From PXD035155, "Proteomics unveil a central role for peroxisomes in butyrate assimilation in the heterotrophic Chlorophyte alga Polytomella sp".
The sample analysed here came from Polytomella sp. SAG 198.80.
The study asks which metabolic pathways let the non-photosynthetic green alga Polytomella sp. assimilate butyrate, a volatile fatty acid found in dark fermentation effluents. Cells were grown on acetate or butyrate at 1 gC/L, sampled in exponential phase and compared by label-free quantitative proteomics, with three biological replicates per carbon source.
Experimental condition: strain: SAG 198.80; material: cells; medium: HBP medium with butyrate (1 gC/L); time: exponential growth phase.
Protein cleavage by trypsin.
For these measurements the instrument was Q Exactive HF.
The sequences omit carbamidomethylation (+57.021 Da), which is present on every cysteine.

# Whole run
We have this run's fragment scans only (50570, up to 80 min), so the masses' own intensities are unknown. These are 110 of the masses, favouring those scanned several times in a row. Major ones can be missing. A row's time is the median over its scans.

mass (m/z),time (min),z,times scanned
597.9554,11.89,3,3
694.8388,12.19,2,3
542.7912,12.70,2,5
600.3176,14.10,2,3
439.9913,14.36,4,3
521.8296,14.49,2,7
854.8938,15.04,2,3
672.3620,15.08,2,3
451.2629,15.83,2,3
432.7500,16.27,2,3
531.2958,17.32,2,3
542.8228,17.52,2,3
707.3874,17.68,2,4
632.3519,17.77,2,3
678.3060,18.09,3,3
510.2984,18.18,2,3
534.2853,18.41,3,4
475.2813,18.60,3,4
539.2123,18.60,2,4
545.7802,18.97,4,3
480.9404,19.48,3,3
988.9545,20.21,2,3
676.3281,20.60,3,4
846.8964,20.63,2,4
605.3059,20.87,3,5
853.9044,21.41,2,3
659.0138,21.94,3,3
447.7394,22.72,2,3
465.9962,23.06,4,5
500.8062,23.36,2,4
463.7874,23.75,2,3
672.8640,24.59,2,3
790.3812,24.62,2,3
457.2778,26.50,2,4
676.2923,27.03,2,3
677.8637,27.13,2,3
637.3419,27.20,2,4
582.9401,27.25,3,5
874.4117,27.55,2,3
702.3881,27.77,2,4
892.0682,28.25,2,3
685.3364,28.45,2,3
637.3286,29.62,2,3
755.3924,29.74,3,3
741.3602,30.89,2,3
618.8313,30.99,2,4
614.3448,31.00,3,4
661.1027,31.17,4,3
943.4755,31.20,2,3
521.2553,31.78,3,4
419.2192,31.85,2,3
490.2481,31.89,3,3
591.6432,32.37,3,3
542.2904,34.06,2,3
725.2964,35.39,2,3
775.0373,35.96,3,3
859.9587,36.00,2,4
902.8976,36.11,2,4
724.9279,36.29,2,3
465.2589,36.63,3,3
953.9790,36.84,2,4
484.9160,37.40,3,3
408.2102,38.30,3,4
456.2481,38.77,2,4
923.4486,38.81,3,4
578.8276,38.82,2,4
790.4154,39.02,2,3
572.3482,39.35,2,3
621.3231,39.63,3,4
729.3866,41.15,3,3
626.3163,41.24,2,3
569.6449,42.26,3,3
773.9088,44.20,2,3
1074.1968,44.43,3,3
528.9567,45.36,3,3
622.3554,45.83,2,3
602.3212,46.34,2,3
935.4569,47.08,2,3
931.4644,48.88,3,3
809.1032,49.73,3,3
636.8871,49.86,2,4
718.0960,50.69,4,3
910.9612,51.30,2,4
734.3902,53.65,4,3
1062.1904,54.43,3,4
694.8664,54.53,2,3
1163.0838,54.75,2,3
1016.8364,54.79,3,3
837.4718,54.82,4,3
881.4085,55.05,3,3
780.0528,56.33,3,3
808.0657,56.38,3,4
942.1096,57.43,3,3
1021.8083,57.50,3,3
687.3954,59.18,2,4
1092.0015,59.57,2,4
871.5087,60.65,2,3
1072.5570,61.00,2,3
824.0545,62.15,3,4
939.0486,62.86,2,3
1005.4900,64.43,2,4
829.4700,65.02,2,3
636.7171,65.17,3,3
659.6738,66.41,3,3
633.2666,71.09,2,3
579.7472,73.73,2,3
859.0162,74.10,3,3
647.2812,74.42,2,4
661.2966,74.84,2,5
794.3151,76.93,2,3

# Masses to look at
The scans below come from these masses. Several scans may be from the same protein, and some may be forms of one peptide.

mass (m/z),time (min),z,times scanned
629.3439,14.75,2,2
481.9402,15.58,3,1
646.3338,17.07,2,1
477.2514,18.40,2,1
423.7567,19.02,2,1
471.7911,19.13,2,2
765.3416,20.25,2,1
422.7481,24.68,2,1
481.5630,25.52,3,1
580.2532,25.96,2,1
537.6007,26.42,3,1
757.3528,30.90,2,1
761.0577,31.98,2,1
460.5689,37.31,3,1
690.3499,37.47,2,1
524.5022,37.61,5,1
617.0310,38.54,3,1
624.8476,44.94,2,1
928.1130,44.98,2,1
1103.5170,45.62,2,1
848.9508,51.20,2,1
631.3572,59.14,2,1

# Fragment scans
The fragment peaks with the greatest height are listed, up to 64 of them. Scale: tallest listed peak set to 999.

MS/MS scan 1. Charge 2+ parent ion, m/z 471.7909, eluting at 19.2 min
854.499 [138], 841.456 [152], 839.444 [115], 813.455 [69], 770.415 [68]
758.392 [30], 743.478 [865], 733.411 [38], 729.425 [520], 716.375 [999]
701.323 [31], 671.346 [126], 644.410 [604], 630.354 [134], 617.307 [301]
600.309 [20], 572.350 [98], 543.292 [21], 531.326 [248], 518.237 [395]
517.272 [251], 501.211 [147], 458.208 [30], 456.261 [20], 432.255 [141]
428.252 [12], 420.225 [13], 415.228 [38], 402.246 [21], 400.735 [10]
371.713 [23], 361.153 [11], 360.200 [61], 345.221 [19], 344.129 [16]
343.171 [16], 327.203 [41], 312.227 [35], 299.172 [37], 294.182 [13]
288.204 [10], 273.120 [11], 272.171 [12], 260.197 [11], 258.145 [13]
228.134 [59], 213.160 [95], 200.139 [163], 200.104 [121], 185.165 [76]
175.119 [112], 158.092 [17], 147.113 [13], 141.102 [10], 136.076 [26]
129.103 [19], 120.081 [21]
Interpretation: AQVLVSGLR - 99%
Annotation: y1-NH3 158.09; y1 175.12; b2 200.10; int. SGL 258.15; y2 288.20; b3 299.17; int. VLV 312.23; y3 345.22; y4-NH3 415.23; y4 432.26; y5 531.33; y6 644.41; y7 743.48

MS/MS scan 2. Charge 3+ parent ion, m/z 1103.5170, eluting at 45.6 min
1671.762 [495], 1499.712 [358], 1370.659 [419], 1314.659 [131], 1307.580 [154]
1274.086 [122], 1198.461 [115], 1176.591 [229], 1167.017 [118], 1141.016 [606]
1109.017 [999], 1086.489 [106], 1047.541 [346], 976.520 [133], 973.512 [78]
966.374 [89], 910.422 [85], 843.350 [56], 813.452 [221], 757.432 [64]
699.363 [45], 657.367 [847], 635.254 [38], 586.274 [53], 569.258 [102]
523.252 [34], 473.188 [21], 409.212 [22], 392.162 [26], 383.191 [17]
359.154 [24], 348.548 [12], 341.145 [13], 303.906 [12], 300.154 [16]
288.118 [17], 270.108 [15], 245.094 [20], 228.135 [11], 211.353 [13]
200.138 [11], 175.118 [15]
Interpretation: IGETANITLDPM[Oxidation]FAFGDEGHEAYGVPGGASIR - 90%
Annotation: y1 175.12; int. PM[Oxidation] 245.09; int. GET-H2O 270.11; int. GET 288.12; b3 300.15; int. GETA 359.15; b4-H2O 383.19; int. PM[Oxidation]F 392.16; b6-NH3 569.26; b6 586.27; y7 657.37; b7 699.36; y9 813.45; y10 976.52; y11 1047.54; y22-CH4SO++ 1109.02; y22++ 1141.02; b22++ 1167.02; y12 1176.59; y14 1370.66; y15 1499.71; y17 1671.76

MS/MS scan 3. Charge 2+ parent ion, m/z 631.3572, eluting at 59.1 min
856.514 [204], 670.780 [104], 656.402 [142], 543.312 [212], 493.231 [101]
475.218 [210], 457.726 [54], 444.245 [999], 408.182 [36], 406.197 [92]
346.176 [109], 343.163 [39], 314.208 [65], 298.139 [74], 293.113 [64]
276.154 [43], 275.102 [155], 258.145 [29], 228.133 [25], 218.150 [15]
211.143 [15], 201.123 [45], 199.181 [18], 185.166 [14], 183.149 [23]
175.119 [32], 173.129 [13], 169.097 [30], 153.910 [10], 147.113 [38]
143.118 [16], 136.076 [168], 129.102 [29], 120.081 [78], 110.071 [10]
Interpretation: [Acetyl]-SYLSLLVPAEK - 99%
Annotation: y1-H2O 129.10; immonium Y 136.08; y1 147.11; int. PA 169.10; int. LS-CO 173.13; int. LS 201.12; y2-H2O 258.15; b2-H2O 275.10; y2 276.15; b2 293.11; int. PAE 298.14; int. LSL 314.21; b3 406.20; y4 444.25; b4-H2O 475.22; b4 493.23; y5 543.31; y6 656.40; y8 856.51

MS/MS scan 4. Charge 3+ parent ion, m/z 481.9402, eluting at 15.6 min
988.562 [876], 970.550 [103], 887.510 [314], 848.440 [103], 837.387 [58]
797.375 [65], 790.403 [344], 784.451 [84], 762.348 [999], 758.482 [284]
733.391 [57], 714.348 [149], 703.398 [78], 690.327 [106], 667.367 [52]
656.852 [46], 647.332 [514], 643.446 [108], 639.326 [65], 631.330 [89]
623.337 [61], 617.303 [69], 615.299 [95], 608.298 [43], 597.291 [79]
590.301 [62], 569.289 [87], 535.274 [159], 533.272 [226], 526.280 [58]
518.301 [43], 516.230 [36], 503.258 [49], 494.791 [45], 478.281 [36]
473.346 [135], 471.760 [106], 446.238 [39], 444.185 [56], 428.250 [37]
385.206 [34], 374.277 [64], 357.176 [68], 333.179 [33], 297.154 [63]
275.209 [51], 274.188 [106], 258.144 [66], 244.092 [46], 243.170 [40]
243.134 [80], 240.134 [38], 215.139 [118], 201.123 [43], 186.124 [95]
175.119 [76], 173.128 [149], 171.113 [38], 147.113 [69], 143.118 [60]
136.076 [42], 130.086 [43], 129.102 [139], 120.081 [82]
Interpretation: LENVTEDGLVVKK - 99%
Annotation: y1-H2O 129.10; y1-NH3 130.09; y1 147.11; a2 215.14; b2 243.13; y2 275.21; b3 357.18; y3 374.28; int. DGLV 385.21; y4 473.35; y9++ 494.79; y6 643.45; y12-H2O++ 656.85; y7 758.48; y8 887.51; y9-H2O 970.55; y9 988.56

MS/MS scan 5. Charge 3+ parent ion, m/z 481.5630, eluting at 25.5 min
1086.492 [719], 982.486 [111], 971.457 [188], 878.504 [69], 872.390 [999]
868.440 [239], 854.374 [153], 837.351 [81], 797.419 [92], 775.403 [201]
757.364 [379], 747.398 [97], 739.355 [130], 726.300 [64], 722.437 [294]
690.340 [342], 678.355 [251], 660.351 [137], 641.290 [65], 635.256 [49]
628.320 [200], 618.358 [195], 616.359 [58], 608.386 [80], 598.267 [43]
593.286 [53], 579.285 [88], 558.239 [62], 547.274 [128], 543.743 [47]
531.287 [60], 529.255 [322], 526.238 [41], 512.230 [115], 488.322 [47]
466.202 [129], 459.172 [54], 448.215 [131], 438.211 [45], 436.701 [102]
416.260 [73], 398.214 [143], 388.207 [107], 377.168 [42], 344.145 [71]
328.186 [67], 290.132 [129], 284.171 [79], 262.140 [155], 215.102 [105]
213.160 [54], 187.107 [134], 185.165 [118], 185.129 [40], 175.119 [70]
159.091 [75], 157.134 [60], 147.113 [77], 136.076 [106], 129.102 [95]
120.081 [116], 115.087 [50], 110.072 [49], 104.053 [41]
Interpretation: MWDAAAHLVADDK - 99%
Annotation: immonium M 104.05; immonium H 110.07; y1-H2O 129.10; y1 147.11; immonium W 159.09; y2 262.14; a2 290.13; y3 377.17; y5-H2O 529.26; y5 547.27; y6 660.35; y7 797.42; y8 868.44
Likely also present: AAIVDVDEVMNHK [z=3] - y2 284.17; y3 398.21; y5 628.32; y6 757.36; y7 872.39; y8 971.46; y9 1086.49

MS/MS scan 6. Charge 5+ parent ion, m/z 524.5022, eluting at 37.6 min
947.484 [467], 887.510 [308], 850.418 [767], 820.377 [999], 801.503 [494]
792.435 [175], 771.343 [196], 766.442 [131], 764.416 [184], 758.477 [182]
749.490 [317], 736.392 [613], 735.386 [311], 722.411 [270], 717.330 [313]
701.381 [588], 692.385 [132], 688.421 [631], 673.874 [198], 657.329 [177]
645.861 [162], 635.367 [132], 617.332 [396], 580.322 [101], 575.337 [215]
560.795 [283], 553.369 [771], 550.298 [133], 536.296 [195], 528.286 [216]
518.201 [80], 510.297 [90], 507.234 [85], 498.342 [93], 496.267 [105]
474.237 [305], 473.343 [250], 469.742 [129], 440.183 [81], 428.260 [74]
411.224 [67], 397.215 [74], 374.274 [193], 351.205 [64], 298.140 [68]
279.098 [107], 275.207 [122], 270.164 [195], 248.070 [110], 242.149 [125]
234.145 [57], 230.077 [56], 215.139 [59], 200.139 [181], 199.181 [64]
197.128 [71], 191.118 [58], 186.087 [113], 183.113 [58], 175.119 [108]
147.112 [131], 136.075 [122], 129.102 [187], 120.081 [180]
Compared with scan 4, the neutral mass is about 1174.68 Da heavier. Recurring here: that scan's y1, y2, y3, y4, y7 and y8.
Interpretation: IQATLLEIHRLENVTEDGLVVKK - 90%
Annotation: y1-H2O 129.10; y1 147.11; b2 242.15; y2 275.21; y3 374.27; y4 473.34; b9++ 510.30; y13++ 722.41; y7 758.48; y8 887.51

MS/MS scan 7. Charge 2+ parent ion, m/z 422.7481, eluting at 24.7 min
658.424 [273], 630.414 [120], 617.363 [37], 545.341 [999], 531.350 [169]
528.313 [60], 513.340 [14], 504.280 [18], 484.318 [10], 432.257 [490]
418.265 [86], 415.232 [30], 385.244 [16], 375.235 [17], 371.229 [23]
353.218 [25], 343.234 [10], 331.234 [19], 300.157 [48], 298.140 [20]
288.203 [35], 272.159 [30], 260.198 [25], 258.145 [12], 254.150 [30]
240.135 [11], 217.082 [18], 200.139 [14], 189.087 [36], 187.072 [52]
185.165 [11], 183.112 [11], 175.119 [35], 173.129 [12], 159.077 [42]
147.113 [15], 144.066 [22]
Interpretation: DAILGSLR - 99%
Annotation: a2 159.08; y1 175.12; b2 187.07; int. LGS-H2O 240.14; int. LGS 258.15; a3 272.16; y2 288.20; b3 300.16; int. ILGS 371.23; y3 375.24; y4-NH3 415.23; y4 432.26; y5-NH3 528.31; y5 545.34; y6 658.42

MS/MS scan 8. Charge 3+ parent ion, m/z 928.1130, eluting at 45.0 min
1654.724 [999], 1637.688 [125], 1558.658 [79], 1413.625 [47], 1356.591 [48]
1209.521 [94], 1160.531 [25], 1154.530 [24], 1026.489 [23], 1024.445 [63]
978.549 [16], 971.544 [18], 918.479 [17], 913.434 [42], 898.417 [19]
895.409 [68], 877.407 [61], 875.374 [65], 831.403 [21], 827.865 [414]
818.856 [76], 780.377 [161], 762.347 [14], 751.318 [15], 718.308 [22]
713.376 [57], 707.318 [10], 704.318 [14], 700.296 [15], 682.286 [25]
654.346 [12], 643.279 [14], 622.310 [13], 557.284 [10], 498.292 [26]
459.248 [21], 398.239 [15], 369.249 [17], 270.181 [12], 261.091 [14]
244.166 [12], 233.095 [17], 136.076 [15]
Interpretation: EMLDATGIVVVPGSGFGQEDGTYHFR - 99%
Annotation: immonium Y 136.08; a2 233.10; b2 261.09; int. GIV 270.18; int. GIVV 369.25; y3 459.25; y4 622.31; b6-H2O 643.28; b7-H2O 700.30; y12++ 707.32; b7 718.31; y6 780.38; y15-H2O++ 818.86; y15++ 827.87; b8 831.40; y16++ 877.41; y7 895.41; y8 1024.45; y10 1209.52; y11 1356.59; y12 1413.63; y15-NH3 1637.69; y15 1654.72

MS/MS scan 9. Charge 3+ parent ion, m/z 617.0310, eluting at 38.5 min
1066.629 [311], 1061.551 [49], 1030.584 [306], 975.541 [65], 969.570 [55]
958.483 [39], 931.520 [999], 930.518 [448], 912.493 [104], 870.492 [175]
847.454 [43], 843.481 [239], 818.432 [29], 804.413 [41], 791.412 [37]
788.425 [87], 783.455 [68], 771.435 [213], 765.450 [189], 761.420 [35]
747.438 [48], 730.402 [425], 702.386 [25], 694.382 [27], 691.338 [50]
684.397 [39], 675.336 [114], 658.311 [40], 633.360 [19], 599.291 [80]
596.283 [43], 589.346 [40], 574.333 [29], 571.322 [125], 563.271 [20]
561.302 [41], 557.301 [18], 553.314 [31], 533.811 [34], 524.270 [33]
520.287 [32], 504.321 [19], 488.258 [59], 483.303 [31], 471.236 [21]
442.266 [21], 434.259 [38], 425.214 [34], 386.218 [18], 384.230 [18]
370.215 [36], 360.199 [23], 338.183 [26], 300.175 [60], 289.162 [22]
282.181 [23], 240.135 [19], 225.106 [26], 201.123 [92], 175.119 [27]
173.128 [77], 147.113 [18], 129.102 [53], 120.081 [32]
Interpretation: EGLLEKLPVVSLHSISK - 99%
Annotation: y1-H2O 129.10; y1 147.11; int. SLH 338.18; y7++ 386.22; int. SLHS 425.21; y4 434.26; b5-H2O 524.27; y10++ 533.81; y5-H2O 553.31; y5 571.32; b11-H2O++ 574.33; y6 684.40; b7-H2O 765.45; y7 771.44; b7 783.46; b16-NH3++ 843.48; y8 870.49; y9 969.57; y10 1066.63

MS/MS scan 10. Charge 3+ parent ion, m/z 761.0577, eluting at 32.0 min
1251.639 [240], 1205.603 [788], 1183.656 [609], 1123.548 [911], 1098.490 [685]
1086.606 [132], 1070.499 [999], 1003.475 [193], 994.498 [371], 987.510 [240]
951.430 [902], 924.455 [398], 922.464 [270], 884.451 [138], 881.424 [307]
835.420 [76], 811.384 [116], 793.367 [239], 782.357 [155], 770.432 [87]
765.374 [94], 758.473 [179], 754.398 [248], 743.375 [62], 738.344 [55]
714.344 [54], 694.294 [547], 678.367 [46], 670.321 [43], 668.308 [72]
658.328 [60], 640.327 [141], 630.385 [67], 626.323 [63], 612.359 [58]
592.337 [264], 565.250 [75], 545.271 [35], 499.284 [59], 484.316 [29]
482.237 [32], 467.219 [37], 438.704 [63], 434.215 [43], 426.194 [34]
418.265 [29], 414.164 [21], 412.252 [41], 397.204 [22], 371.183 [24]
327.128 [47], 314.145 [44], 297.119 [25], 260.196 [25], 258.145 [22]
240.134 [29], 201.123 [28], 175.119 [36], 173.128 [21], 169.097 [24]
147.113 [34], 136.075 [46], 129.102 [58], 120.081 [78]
Interpretation: RGGYMEVTGFPNDVKEQIIK - 99%
Annotation: immonium F 120.08; y1-H2O 129.10; immonium Y 136.08; y1 147.11; int. VTG-H2O 240.13; int. VTG 258.15; y2 260.20; int. PND 327.13; int. PNDV 426.19; b4 434.22; b8-H2O++ 438.70; b9-H2O++ 467.22; y4-NH3 484.32; int. KEQI 499.28; b5 565.25; y10++ 592.34; y5-H2O 612.36; y5 630.39; b6 694.29; y6 758.47; b7 793.37; b9 951.43; a10 1070.50; y9 1086.61; b10 1098.49; y10 1183.66

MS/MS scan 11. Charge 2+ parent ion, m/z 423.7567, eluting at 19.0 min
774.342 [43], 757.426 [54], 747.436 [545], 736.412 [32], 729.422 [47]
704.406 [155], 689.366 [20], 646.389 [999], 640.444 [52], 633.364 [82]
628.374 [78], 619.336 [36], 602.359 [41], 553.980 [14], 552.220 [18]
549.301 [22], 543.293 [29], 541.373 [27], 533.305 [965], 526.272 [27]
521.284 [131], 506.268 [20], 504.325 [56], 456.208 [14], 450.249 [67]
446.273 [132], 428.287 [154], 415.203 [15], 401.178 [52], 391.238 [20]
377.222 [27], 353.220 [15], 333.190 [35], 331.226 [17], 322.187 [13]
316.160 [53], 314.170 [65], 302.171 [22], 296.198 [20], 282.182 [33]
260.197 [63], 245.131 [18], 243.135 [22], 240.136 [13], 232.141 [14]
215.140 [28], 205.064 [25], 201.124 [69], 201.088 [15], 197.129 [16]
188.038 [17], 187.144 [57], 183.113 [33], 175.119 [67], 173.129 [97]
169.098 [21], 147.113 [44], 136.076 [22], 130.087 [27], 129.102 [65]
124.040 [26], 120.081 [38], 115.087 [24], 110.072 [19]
Interpretation: VTISLTGR - 99%
Annotation: a2 173.13; y1 175.12; b2-H2O 183.11; int. TI-CO 187.14; int. TI-H2O 197.13; b2 201.12; int. TI 215.14; y2 232.14; b3-H2O 296.20; int. TIS 302.17; y3-NH3 316.16; y3 333.19; y4 446.27; y5 533.31; y6-H2O 628.37; y6 646.39; y7-H2O 729.42; y7 747.44

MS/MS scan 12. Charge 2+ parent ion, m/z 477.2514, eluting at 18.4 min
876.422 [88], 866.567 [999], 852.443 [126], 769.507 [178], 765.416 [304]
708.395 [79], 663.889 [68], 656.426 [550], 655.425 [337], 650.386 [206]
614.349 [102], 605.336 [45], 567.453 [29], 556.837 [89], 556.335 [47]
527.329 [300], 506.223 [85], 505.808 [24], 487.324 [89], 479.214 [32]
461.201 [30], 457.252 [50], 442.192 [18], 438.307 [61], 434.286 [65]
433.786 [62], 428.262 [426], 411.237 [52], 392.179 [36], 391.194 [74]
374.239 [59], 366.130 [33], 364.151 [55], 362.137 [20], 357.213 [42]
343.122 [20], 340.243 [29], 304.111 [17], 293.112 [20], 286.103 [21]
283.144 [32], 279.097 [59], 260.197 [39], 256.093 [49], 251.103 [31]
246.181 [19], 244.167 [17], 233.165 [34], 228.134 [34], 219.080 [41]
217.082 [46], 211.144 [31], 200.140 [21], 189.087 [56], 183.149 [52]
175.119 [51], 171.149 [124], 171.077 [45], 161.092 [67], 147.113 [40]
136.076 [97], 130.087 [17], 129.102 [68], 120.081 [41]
Interpretation: TSDYLNIK - 99%
Annotation: y1-H2O 129.10; y1-NH3 130.09; immonium Y 136.08; y1 147.11; a2 161.09; b2-H2O 171.08; b2 189.09; y4++ 244.17; y2 260.20; b3-H2O 286.10; b3 304.11; y3-NH3 357.21; int. SDY 366.13; y3 374.24; int. DYL 392.18; int. SDYL 479.21; y4 487.32; int. DYLN 506.22; y5 650.39; y6 765.42; y7 852.44

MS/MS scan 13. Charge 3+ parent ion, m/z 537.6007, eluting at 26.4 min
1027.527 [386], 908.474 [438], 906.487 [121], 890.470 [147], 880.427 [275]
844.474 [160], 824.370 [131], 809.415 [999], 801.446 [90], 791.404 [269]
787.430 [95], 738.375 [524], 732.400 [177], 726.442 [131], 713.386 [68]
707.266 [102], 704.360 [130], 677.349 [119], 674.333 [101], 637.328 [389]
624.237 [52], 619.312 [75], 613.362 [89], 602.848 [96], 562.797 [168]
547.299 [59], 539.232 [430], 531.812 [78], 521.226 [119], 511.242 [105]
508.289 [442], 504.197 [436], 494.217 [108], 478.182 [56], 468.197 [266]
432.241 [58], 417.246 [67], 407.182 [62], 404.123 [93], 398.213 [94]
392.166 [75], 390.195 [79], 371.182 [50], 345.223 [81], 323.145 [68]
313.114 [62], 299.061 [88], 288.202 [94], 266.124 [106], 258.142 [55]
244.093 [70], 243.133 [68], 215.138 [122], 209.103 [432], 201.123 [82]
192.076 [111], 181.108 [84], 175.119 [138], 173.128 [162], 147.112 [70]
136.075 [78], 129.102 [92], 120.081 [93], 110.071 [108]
Interpretation: SINECVVATEYAVR - 99%
Annotation: immonium Y 136.08; a2 173.13; y1 175.12; b2 201.12; y3 345.22; int. NEC 404.12; y4 508.29; y5-H2O 619.31; y5 637.33; y6 738.38; y7-H2O 791.40; y7 809.42; y8-H2O 890.47; y8 908.47

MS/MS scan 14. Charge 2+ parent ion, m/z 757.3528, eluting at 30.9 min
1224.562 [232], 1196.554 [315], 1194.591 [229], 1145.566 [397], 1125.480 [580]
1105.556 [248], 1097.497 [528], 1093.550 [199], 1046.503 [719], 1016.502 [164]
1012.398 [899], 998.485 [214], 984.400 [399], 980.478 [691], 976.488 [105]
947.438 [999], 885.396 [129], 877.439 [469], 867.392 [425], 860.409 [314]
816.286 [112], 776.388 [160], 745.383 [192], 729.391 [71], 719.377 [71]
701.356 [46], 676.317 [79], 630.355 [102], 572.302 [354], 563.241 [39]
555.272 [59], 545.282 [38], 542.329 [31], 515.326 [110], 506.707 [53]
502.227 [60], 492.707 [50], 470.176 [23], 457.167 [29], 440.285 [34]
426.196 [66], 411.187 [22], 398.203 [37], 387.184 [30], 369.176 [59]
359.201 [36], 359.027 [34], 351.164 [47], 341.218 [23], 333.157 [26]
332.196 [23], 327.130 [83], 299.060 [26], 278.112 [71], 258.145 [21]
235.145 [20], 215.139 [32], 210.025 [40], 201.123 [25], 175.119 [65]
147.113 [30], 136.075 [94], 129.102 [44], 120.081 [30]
Interpretation: GGYMEVTGFPNDVK - 98%
Annotation: immonium F 120.08; y1-H2O 129.10; immonium Y 136.08; y1 147.11; b3 278.11; y5-NH3 555.27; y5 572.30; y6-H2O 701.36; y6 719.38; y7 776.39; y8-NH3 860.41; y8 877.44; y10 1105.56

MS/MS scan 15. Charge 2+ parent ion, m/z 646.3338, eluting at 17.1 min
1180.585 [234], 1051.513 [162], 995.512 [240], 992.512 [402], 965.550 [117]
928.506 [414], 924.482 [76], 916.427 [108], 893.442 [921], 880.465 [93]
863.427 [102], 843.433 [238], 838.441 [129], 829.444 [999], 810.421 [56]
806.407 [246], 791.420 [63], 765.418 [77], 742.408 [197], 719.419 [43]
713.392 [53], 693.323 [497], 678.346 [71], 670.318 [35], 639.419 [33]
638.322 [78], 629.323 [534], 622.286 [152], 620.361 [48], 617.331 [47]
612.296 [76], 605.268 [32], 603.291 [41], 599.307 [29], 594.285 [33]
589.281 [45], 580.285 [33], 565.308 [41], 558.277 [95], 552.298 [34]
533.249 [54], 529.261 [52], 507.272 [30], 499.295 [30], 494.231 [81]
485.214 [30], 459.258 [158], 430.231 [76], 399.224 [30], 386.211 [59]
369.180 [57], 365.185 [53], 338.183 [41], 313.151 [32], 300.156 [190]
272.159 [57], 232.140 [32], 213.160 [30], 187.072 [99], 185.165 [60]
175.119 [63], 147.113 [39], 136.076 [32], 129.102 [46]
Interpretation: GEIVSIAQEM[Oxidation]AK - 99%
Annotation: y1-H2O 129.10; y1 147.11; b2 187.07; a3 272.16; b3 300.16; y3 365.19; b4 399.22; y4-CH4SO 430.23; y4 494.23; y5 622.29; y6-CH4SO 629.32; y6 693.32; y7-CH4SO 742.41; y7 806.41; y8-CH4SO 829.44; y8 893.44; y9-CH4SO 928.51; y9 992.51

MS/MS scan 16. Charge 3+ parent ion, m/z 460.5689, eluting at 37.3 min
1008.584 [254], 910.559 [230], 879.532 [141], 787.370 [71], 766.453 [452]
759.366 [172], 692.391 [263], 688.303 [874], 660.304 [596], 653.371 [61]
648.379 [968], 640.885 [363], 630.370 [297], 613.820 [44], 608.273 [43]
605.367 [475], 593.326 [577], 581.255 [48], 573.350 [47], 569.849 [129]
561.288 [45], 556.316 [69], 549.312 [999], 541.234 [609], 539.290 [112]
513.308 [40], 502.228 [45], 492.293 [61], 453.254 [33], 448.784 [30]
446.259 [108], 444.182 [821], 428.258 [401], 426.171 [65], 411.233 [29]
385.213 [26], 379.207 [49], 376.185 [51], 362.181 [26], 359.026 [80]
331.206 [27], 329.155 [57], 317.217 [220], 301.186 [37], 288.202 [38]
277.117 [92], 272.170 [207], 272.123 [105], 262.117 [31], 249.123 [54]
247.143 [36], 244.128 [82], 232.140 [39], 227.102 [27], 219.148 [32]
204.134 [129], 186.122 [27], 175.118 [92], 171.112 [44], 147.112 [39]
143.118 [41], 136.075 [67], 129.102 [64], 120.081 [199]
Interpretation: DRGDPFVFELGK - 99%
Annotation: immonium F 120.08; y1-H2O 129.10; y1 147.11; y2-H2O 186.12; y2 204.13; b5-H2O++ 262.12; y3 317.22; b3 329.16; int. VFE 376.19; y7-H2O++ 411.23; b4-H2O 426.17; b4 444.18; y4 446.26; b5 541.23; y5 593.33; a6 660.30; b6 688.30; y6 692.39; b7 787.37

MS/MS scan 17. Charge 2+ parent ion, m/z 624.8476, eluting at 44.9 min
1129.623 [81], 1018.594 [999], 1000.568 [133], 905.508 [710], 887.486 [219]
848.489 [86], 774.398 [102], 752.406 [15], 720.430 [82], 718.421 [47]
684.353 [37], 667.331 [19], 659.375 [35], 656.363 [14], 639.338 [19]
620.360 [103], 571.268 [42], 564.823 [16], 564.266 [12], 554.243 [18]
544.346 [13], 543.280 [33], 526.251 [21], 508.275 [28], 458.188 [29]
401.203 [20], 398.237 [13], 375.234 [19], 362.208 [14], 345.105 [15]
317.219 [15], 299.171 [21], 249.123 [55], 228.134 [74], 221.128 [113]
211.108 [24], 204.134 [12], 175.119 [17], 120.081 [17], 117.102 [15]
Interpretation: TFLLDDNLLGK - 99%
Annotation: immonium F 120.08; y2 204.13; a2 221.13; b2 249.12; y3 317.22; int. DDN 345.11; b3 362.21; int. NLLG 398.24; int. LDDN 458.19; y5 544.35; y6 659.38; y7 774.40; y8 887.49; y9 1000.57; y10-H2O 1129.62

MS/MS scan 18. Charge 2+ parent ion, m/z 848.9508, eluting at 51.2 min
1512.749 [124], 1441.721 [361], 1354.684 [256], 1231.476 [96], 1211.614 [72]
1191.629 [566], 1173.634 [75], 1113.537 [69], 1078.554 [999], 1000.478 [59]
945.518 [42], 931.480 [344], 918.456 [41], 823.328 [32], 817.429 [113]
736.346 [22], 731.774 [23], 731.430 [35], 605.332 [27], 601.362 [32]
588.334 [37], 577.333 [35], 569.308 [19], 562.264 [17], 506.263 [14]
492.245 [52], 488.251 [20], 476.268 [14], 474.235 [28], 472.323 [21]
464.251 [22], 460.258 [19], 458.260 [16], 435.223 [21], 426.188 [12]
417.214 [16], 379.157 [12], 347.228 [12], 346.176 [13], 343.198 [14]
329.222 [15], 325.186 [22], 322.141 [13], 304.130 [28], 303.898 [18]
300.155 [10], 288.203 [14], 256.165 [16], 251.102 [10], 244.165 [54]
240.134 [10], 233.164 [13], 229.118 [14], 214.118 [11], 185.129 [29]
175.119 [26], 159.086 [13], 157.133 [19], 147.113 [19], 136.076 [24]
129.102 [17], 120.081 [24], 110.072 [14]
Interpretation: ALASYLFNSEEALIR - 99%
Annotation: immonium F 120.08; immonium Y 136.08; a2 157.13; y1 175.12; b2 185.13; int. SY 251.10; b3 256.17; y2 288.20; int. ASY-H2O 304.13; int. ASY 322.14; b4-H2O 325.19; b4 343.20; int. LASY 435.22; y4 472.32; b5-H2O 488.25; b5 506.26; y5 601.36; y7 817.43; y8 931.48; y9 1078.55; y10-H2O 1173.63; y10 1191.63; y11 1354.68; y12 1441.72; y13 1512.75

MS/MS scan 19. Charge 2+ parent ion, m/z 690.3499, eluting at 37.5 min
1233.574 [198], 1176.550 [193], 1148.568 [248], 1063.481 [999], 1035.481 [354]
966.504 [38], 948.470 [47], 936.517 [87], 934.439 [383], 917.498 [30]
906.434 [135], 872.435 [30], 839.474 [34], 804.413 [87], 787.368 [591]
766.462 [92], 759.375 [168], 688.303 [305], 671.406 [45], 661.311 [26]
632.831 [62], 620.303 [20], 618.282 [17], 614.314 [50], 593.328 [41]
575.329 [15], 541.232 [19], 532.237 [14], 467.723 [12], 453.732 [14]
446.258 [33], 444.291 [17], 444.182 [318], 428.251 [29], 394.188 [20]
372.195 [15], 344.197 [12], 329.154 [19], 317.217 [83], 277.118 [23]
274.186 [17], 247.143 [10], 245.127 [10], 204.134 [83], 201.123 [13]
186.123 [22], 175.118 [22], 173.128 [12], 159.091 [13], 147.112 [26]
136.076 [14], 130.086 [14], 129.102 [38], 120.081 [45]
Same neutral mass as scan 16, in a different charge state and at about the same time. Shared peaks include that scan's b5, b6, b7, y1, y2, y3, y4 and y5.
Interpretation: DRGDPFVFELGK - 99%
Annotation: immonium F 120.08; y1-H2O 129.10; y1-NH3 130.09; y1 147.11; y2-H2O 186.12; y2 204.13; int. PF 245.13; int. FV 247.14; int. FE 277.12; y3 317.22; b3 329.15; int. PFV 344.20; b7++ 394.19; y4-H2O 428.25; b4 444.18; y4 446.26; b8++ 467.72; b9++ 532.24; b5 541.23; y5 593.33; int. PFVFE 620.30; y11++ 632.83; b6 688.30; a7 759.38; b7 787.37; y7 839.47; b8 934.44; y8 936.52; a9 1035.48; b9 1063.48; a10 1148.57; b10 1176.55; b11 1233.57

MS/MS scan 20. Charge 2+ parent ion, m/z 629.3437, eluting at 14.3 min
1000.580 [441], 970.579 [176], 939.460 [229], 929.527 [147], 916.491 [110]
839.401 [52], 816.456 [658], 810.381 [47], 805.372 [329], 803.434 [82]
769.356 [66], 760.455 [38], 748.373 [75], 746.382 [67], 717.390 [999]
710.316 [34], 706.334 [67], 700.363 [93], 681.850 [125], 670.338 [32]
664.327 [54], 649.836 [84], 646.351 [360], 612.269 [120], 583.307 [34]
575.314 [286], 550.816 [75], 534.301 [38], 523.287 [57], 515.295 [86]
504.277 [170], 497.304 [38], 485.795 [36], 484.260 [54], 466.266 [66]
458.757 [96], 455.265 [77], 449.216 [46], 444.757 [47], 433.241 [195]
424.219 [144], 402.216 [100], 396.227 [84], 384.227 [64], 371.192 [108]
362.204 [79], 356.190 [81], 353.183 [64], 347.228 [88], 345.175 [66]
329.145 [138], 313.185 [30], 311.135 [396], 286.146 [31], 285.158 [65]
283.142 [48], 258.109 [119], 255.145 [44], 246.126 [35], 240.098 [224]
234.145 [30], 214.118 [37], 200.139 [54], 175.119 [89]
Interpretation: EQALVAAAAAQSK - 99%
Annotation: int. AAA 214.12; y2 234.15; b2-H2O 240.10; b2 258.11; int. AAAA 285.16; b3-H2O 311.14; int. QAL 313.19; b3 329.15; y3-NH3 345.18; y3 362.20; b4-H2O 424.22; y4 433.24; y5 504.28; b5-H2O 523.29; y6 575.31; y7 646.35; y8-NH3 700.36; y8 717.39; y9 816.46; y11 1000.58

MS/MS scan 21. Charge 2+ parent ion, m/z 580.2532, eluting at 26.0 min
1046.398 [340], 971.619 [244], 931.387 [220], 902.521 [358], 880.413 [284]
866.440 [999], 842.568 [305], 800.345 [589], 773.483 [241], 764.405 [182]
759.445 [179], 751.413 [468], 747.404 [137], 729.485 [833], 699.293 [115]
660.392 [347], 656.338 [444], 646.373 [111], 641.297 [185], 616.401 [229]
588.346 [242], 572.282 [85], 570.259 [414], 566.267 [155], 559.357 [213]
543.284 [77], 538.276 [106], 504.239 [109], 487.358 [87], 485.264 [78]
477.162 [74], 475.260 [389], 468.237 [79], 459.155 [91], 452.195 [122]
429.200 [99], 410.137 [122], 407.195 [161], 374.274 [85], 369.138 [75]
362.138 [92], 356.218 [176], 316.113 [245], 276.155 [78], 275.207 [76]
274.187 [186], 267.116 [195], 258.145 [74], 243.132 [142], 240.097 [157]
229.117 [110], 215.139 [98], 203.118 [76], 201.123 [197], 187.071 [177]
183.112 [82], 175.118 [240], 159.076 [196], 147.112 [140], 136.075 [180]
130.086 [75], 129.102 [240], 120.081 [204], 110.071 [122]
Interpretation: LDMTEYMEK - 99%
Annotation: y1-H2O 129.10; y1-NH3 130.09; immonium Y 136.08; y1 147.11; a2 201.12; b2 229.12; y2-H2O 258.15; y2 276.16; int. MTE 362.14; y3 407.20; int. DMTE 477.16; y4 570.26; y5 699.29; y6 800.35; y7 931.39

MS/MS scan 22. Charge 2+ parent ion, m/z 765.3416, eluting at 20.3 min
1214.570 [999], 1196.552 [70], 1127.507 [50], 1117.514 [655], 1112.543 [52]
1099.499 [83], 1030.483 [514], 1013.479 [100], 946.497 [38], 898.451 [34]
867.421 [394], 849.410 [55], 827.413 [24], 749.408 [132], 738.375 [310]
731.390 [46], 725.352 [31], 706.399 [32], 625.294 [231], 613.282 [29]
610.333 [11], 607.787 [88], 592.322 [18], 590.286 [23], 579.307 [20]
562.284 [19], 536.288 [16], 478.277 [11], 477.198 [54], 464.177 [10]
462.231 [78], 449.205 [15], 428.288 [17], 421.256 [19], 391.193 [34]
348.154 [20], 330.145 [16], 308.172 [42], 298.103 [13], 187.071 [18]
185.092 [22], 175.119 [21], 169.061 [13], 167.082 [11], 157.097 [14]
Interpretation: EGEPSYELYASER - 99%
Annotation: int. PS-CO 157.10; int. PS-H2O 167.08; b2-H2O 169.06; y1 175.12; int. PS 185.09; b2 187.07; b3-H2O 298.10; int. PSY-H2O 330.15; int. PSY 348.15; y3 391.19; y4 462.23; int. EPSY 477.20; int. PSYEL 590.29; y10++ 607.79; y5 625.29; y6 738.38; y7-H2O 849.41; y7 867.42; y8 1030.48; y9-H2O 1099.50; y9 1117.51; y10-H2O 1196.55; y10 1214.57

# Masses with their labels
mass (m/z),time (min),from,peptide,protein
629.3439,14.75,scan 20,EQALVAAAAAQSK,MICOS complex subunit MIC60 (A0A7S0URZ6)
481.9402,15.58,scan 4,LENVTEDGLVVKK,peptidylprolyl isomerase (A0A7S0UYM0)
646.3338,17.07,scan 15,GEIVSIAQEM[Oxidation]AK,alanine transaminase (A0A7S0UTI2)
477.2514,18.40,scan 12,TSDYLNIK,alanine transaminase (A0A7S0UTI2)
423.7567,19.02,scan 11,VTISLTGR,peptidylprolyl isomerase (A0A7S0UYM0)
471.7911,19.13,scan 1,AQVLVSGLR,alanine transaminase (A0A7S0UTI2)
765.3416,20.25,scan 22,EGEPSYELYASER,alanine transaminase (A0A7S0UTI2)
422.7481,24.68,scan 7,DAILGSLR,alanine transaminase (A0A7S0UTI2)
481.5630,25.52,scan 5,MWDAAAHLVADDK,peptidylprolyl isomerase (A0A7S0UYM0)
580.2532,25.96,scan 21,LDMTEYMEK,AAA+ ATPase domain-containing protein (A0A7S0YW06)
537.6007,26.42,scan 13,SINECVVATEYAVR,alanine transaminase (A0A7S0UTI2)
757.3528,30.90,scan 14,GGYMEVTGFPNDVK,alanine transaminase (A0A7S0UTI2)
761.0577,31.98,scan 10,RGGYMEVTGFPNDVKEQIIK,alanine transaminase (A0A7S0UTI2)
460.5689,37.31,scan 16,DRGDPFVFELGK,peptidylprolyl isomerase (A0A7S0UYM0)
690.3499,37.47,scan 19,DRGDPFVFELGK,peptidylprolyl isomerase (A0A7S0UYM0)
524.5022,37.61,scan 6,IQATLLEIHRLENVTEDGLVVKK,peptidylprolyl isomerase (A0A7S0UYM0)
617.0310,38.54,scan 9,EGLLEKLPVVSLHSISK,alanine transaminase (A0A7S0UTI2)
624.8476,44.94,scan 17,TFLLDDNLLGK,peptidylprolyl isomerase (A0A7S0UYM0)
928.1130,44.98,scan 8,EMLDATGIVVVPGSGFGQEDGTYHFR,alanine transaminase (A0A7S0UTI2)
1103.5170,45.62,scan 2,IGETANITLDPM[Oxidation]FAFGDEGHEAYGVPGGASIR,peptidylprolyl isomerase (A0A7S0UYM0)
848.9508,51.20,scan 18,ALASYLFNSEEALIR,AAA+ ATPase domain-containing protein (A0A7S0YW06)
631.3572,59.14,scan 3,[Acetyl]-SYLSLLVPAEK,Uncharacterized protein (A0A7S0UM05)

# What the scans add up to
- Scans 1, 7, 8, 9, 10, 12, 13, 14, 15 and 22: 10 peptides of alanine transaminase (PPAR00522_LOCUS7866, A0A7S0UTI2, Polytomella parva). These scans cover residues 75-108, 358-374, 383-402, 427-447, 450-458 and 502-527 of its 558 residues.
- Scans 2, 4, 5, 6, 11, 16, 17 and 19: 7 peptides of peptidylprolyl isomerase (PPAR00522_LOCUS7762, A0A7S0UYM0, Polytomella parva). These scans cover residues 83-94, 208-218, 229-283, 301-308 and 431-443 of its 555 residues.
- Scans 18 and 21: 2 peptides of AAA+ ATPase domain-containing protein (PPAR00522_LOCUS20848, A0A7S0YW06, Polytomella parva). These scans cover residues 183-206 of its 356 residues.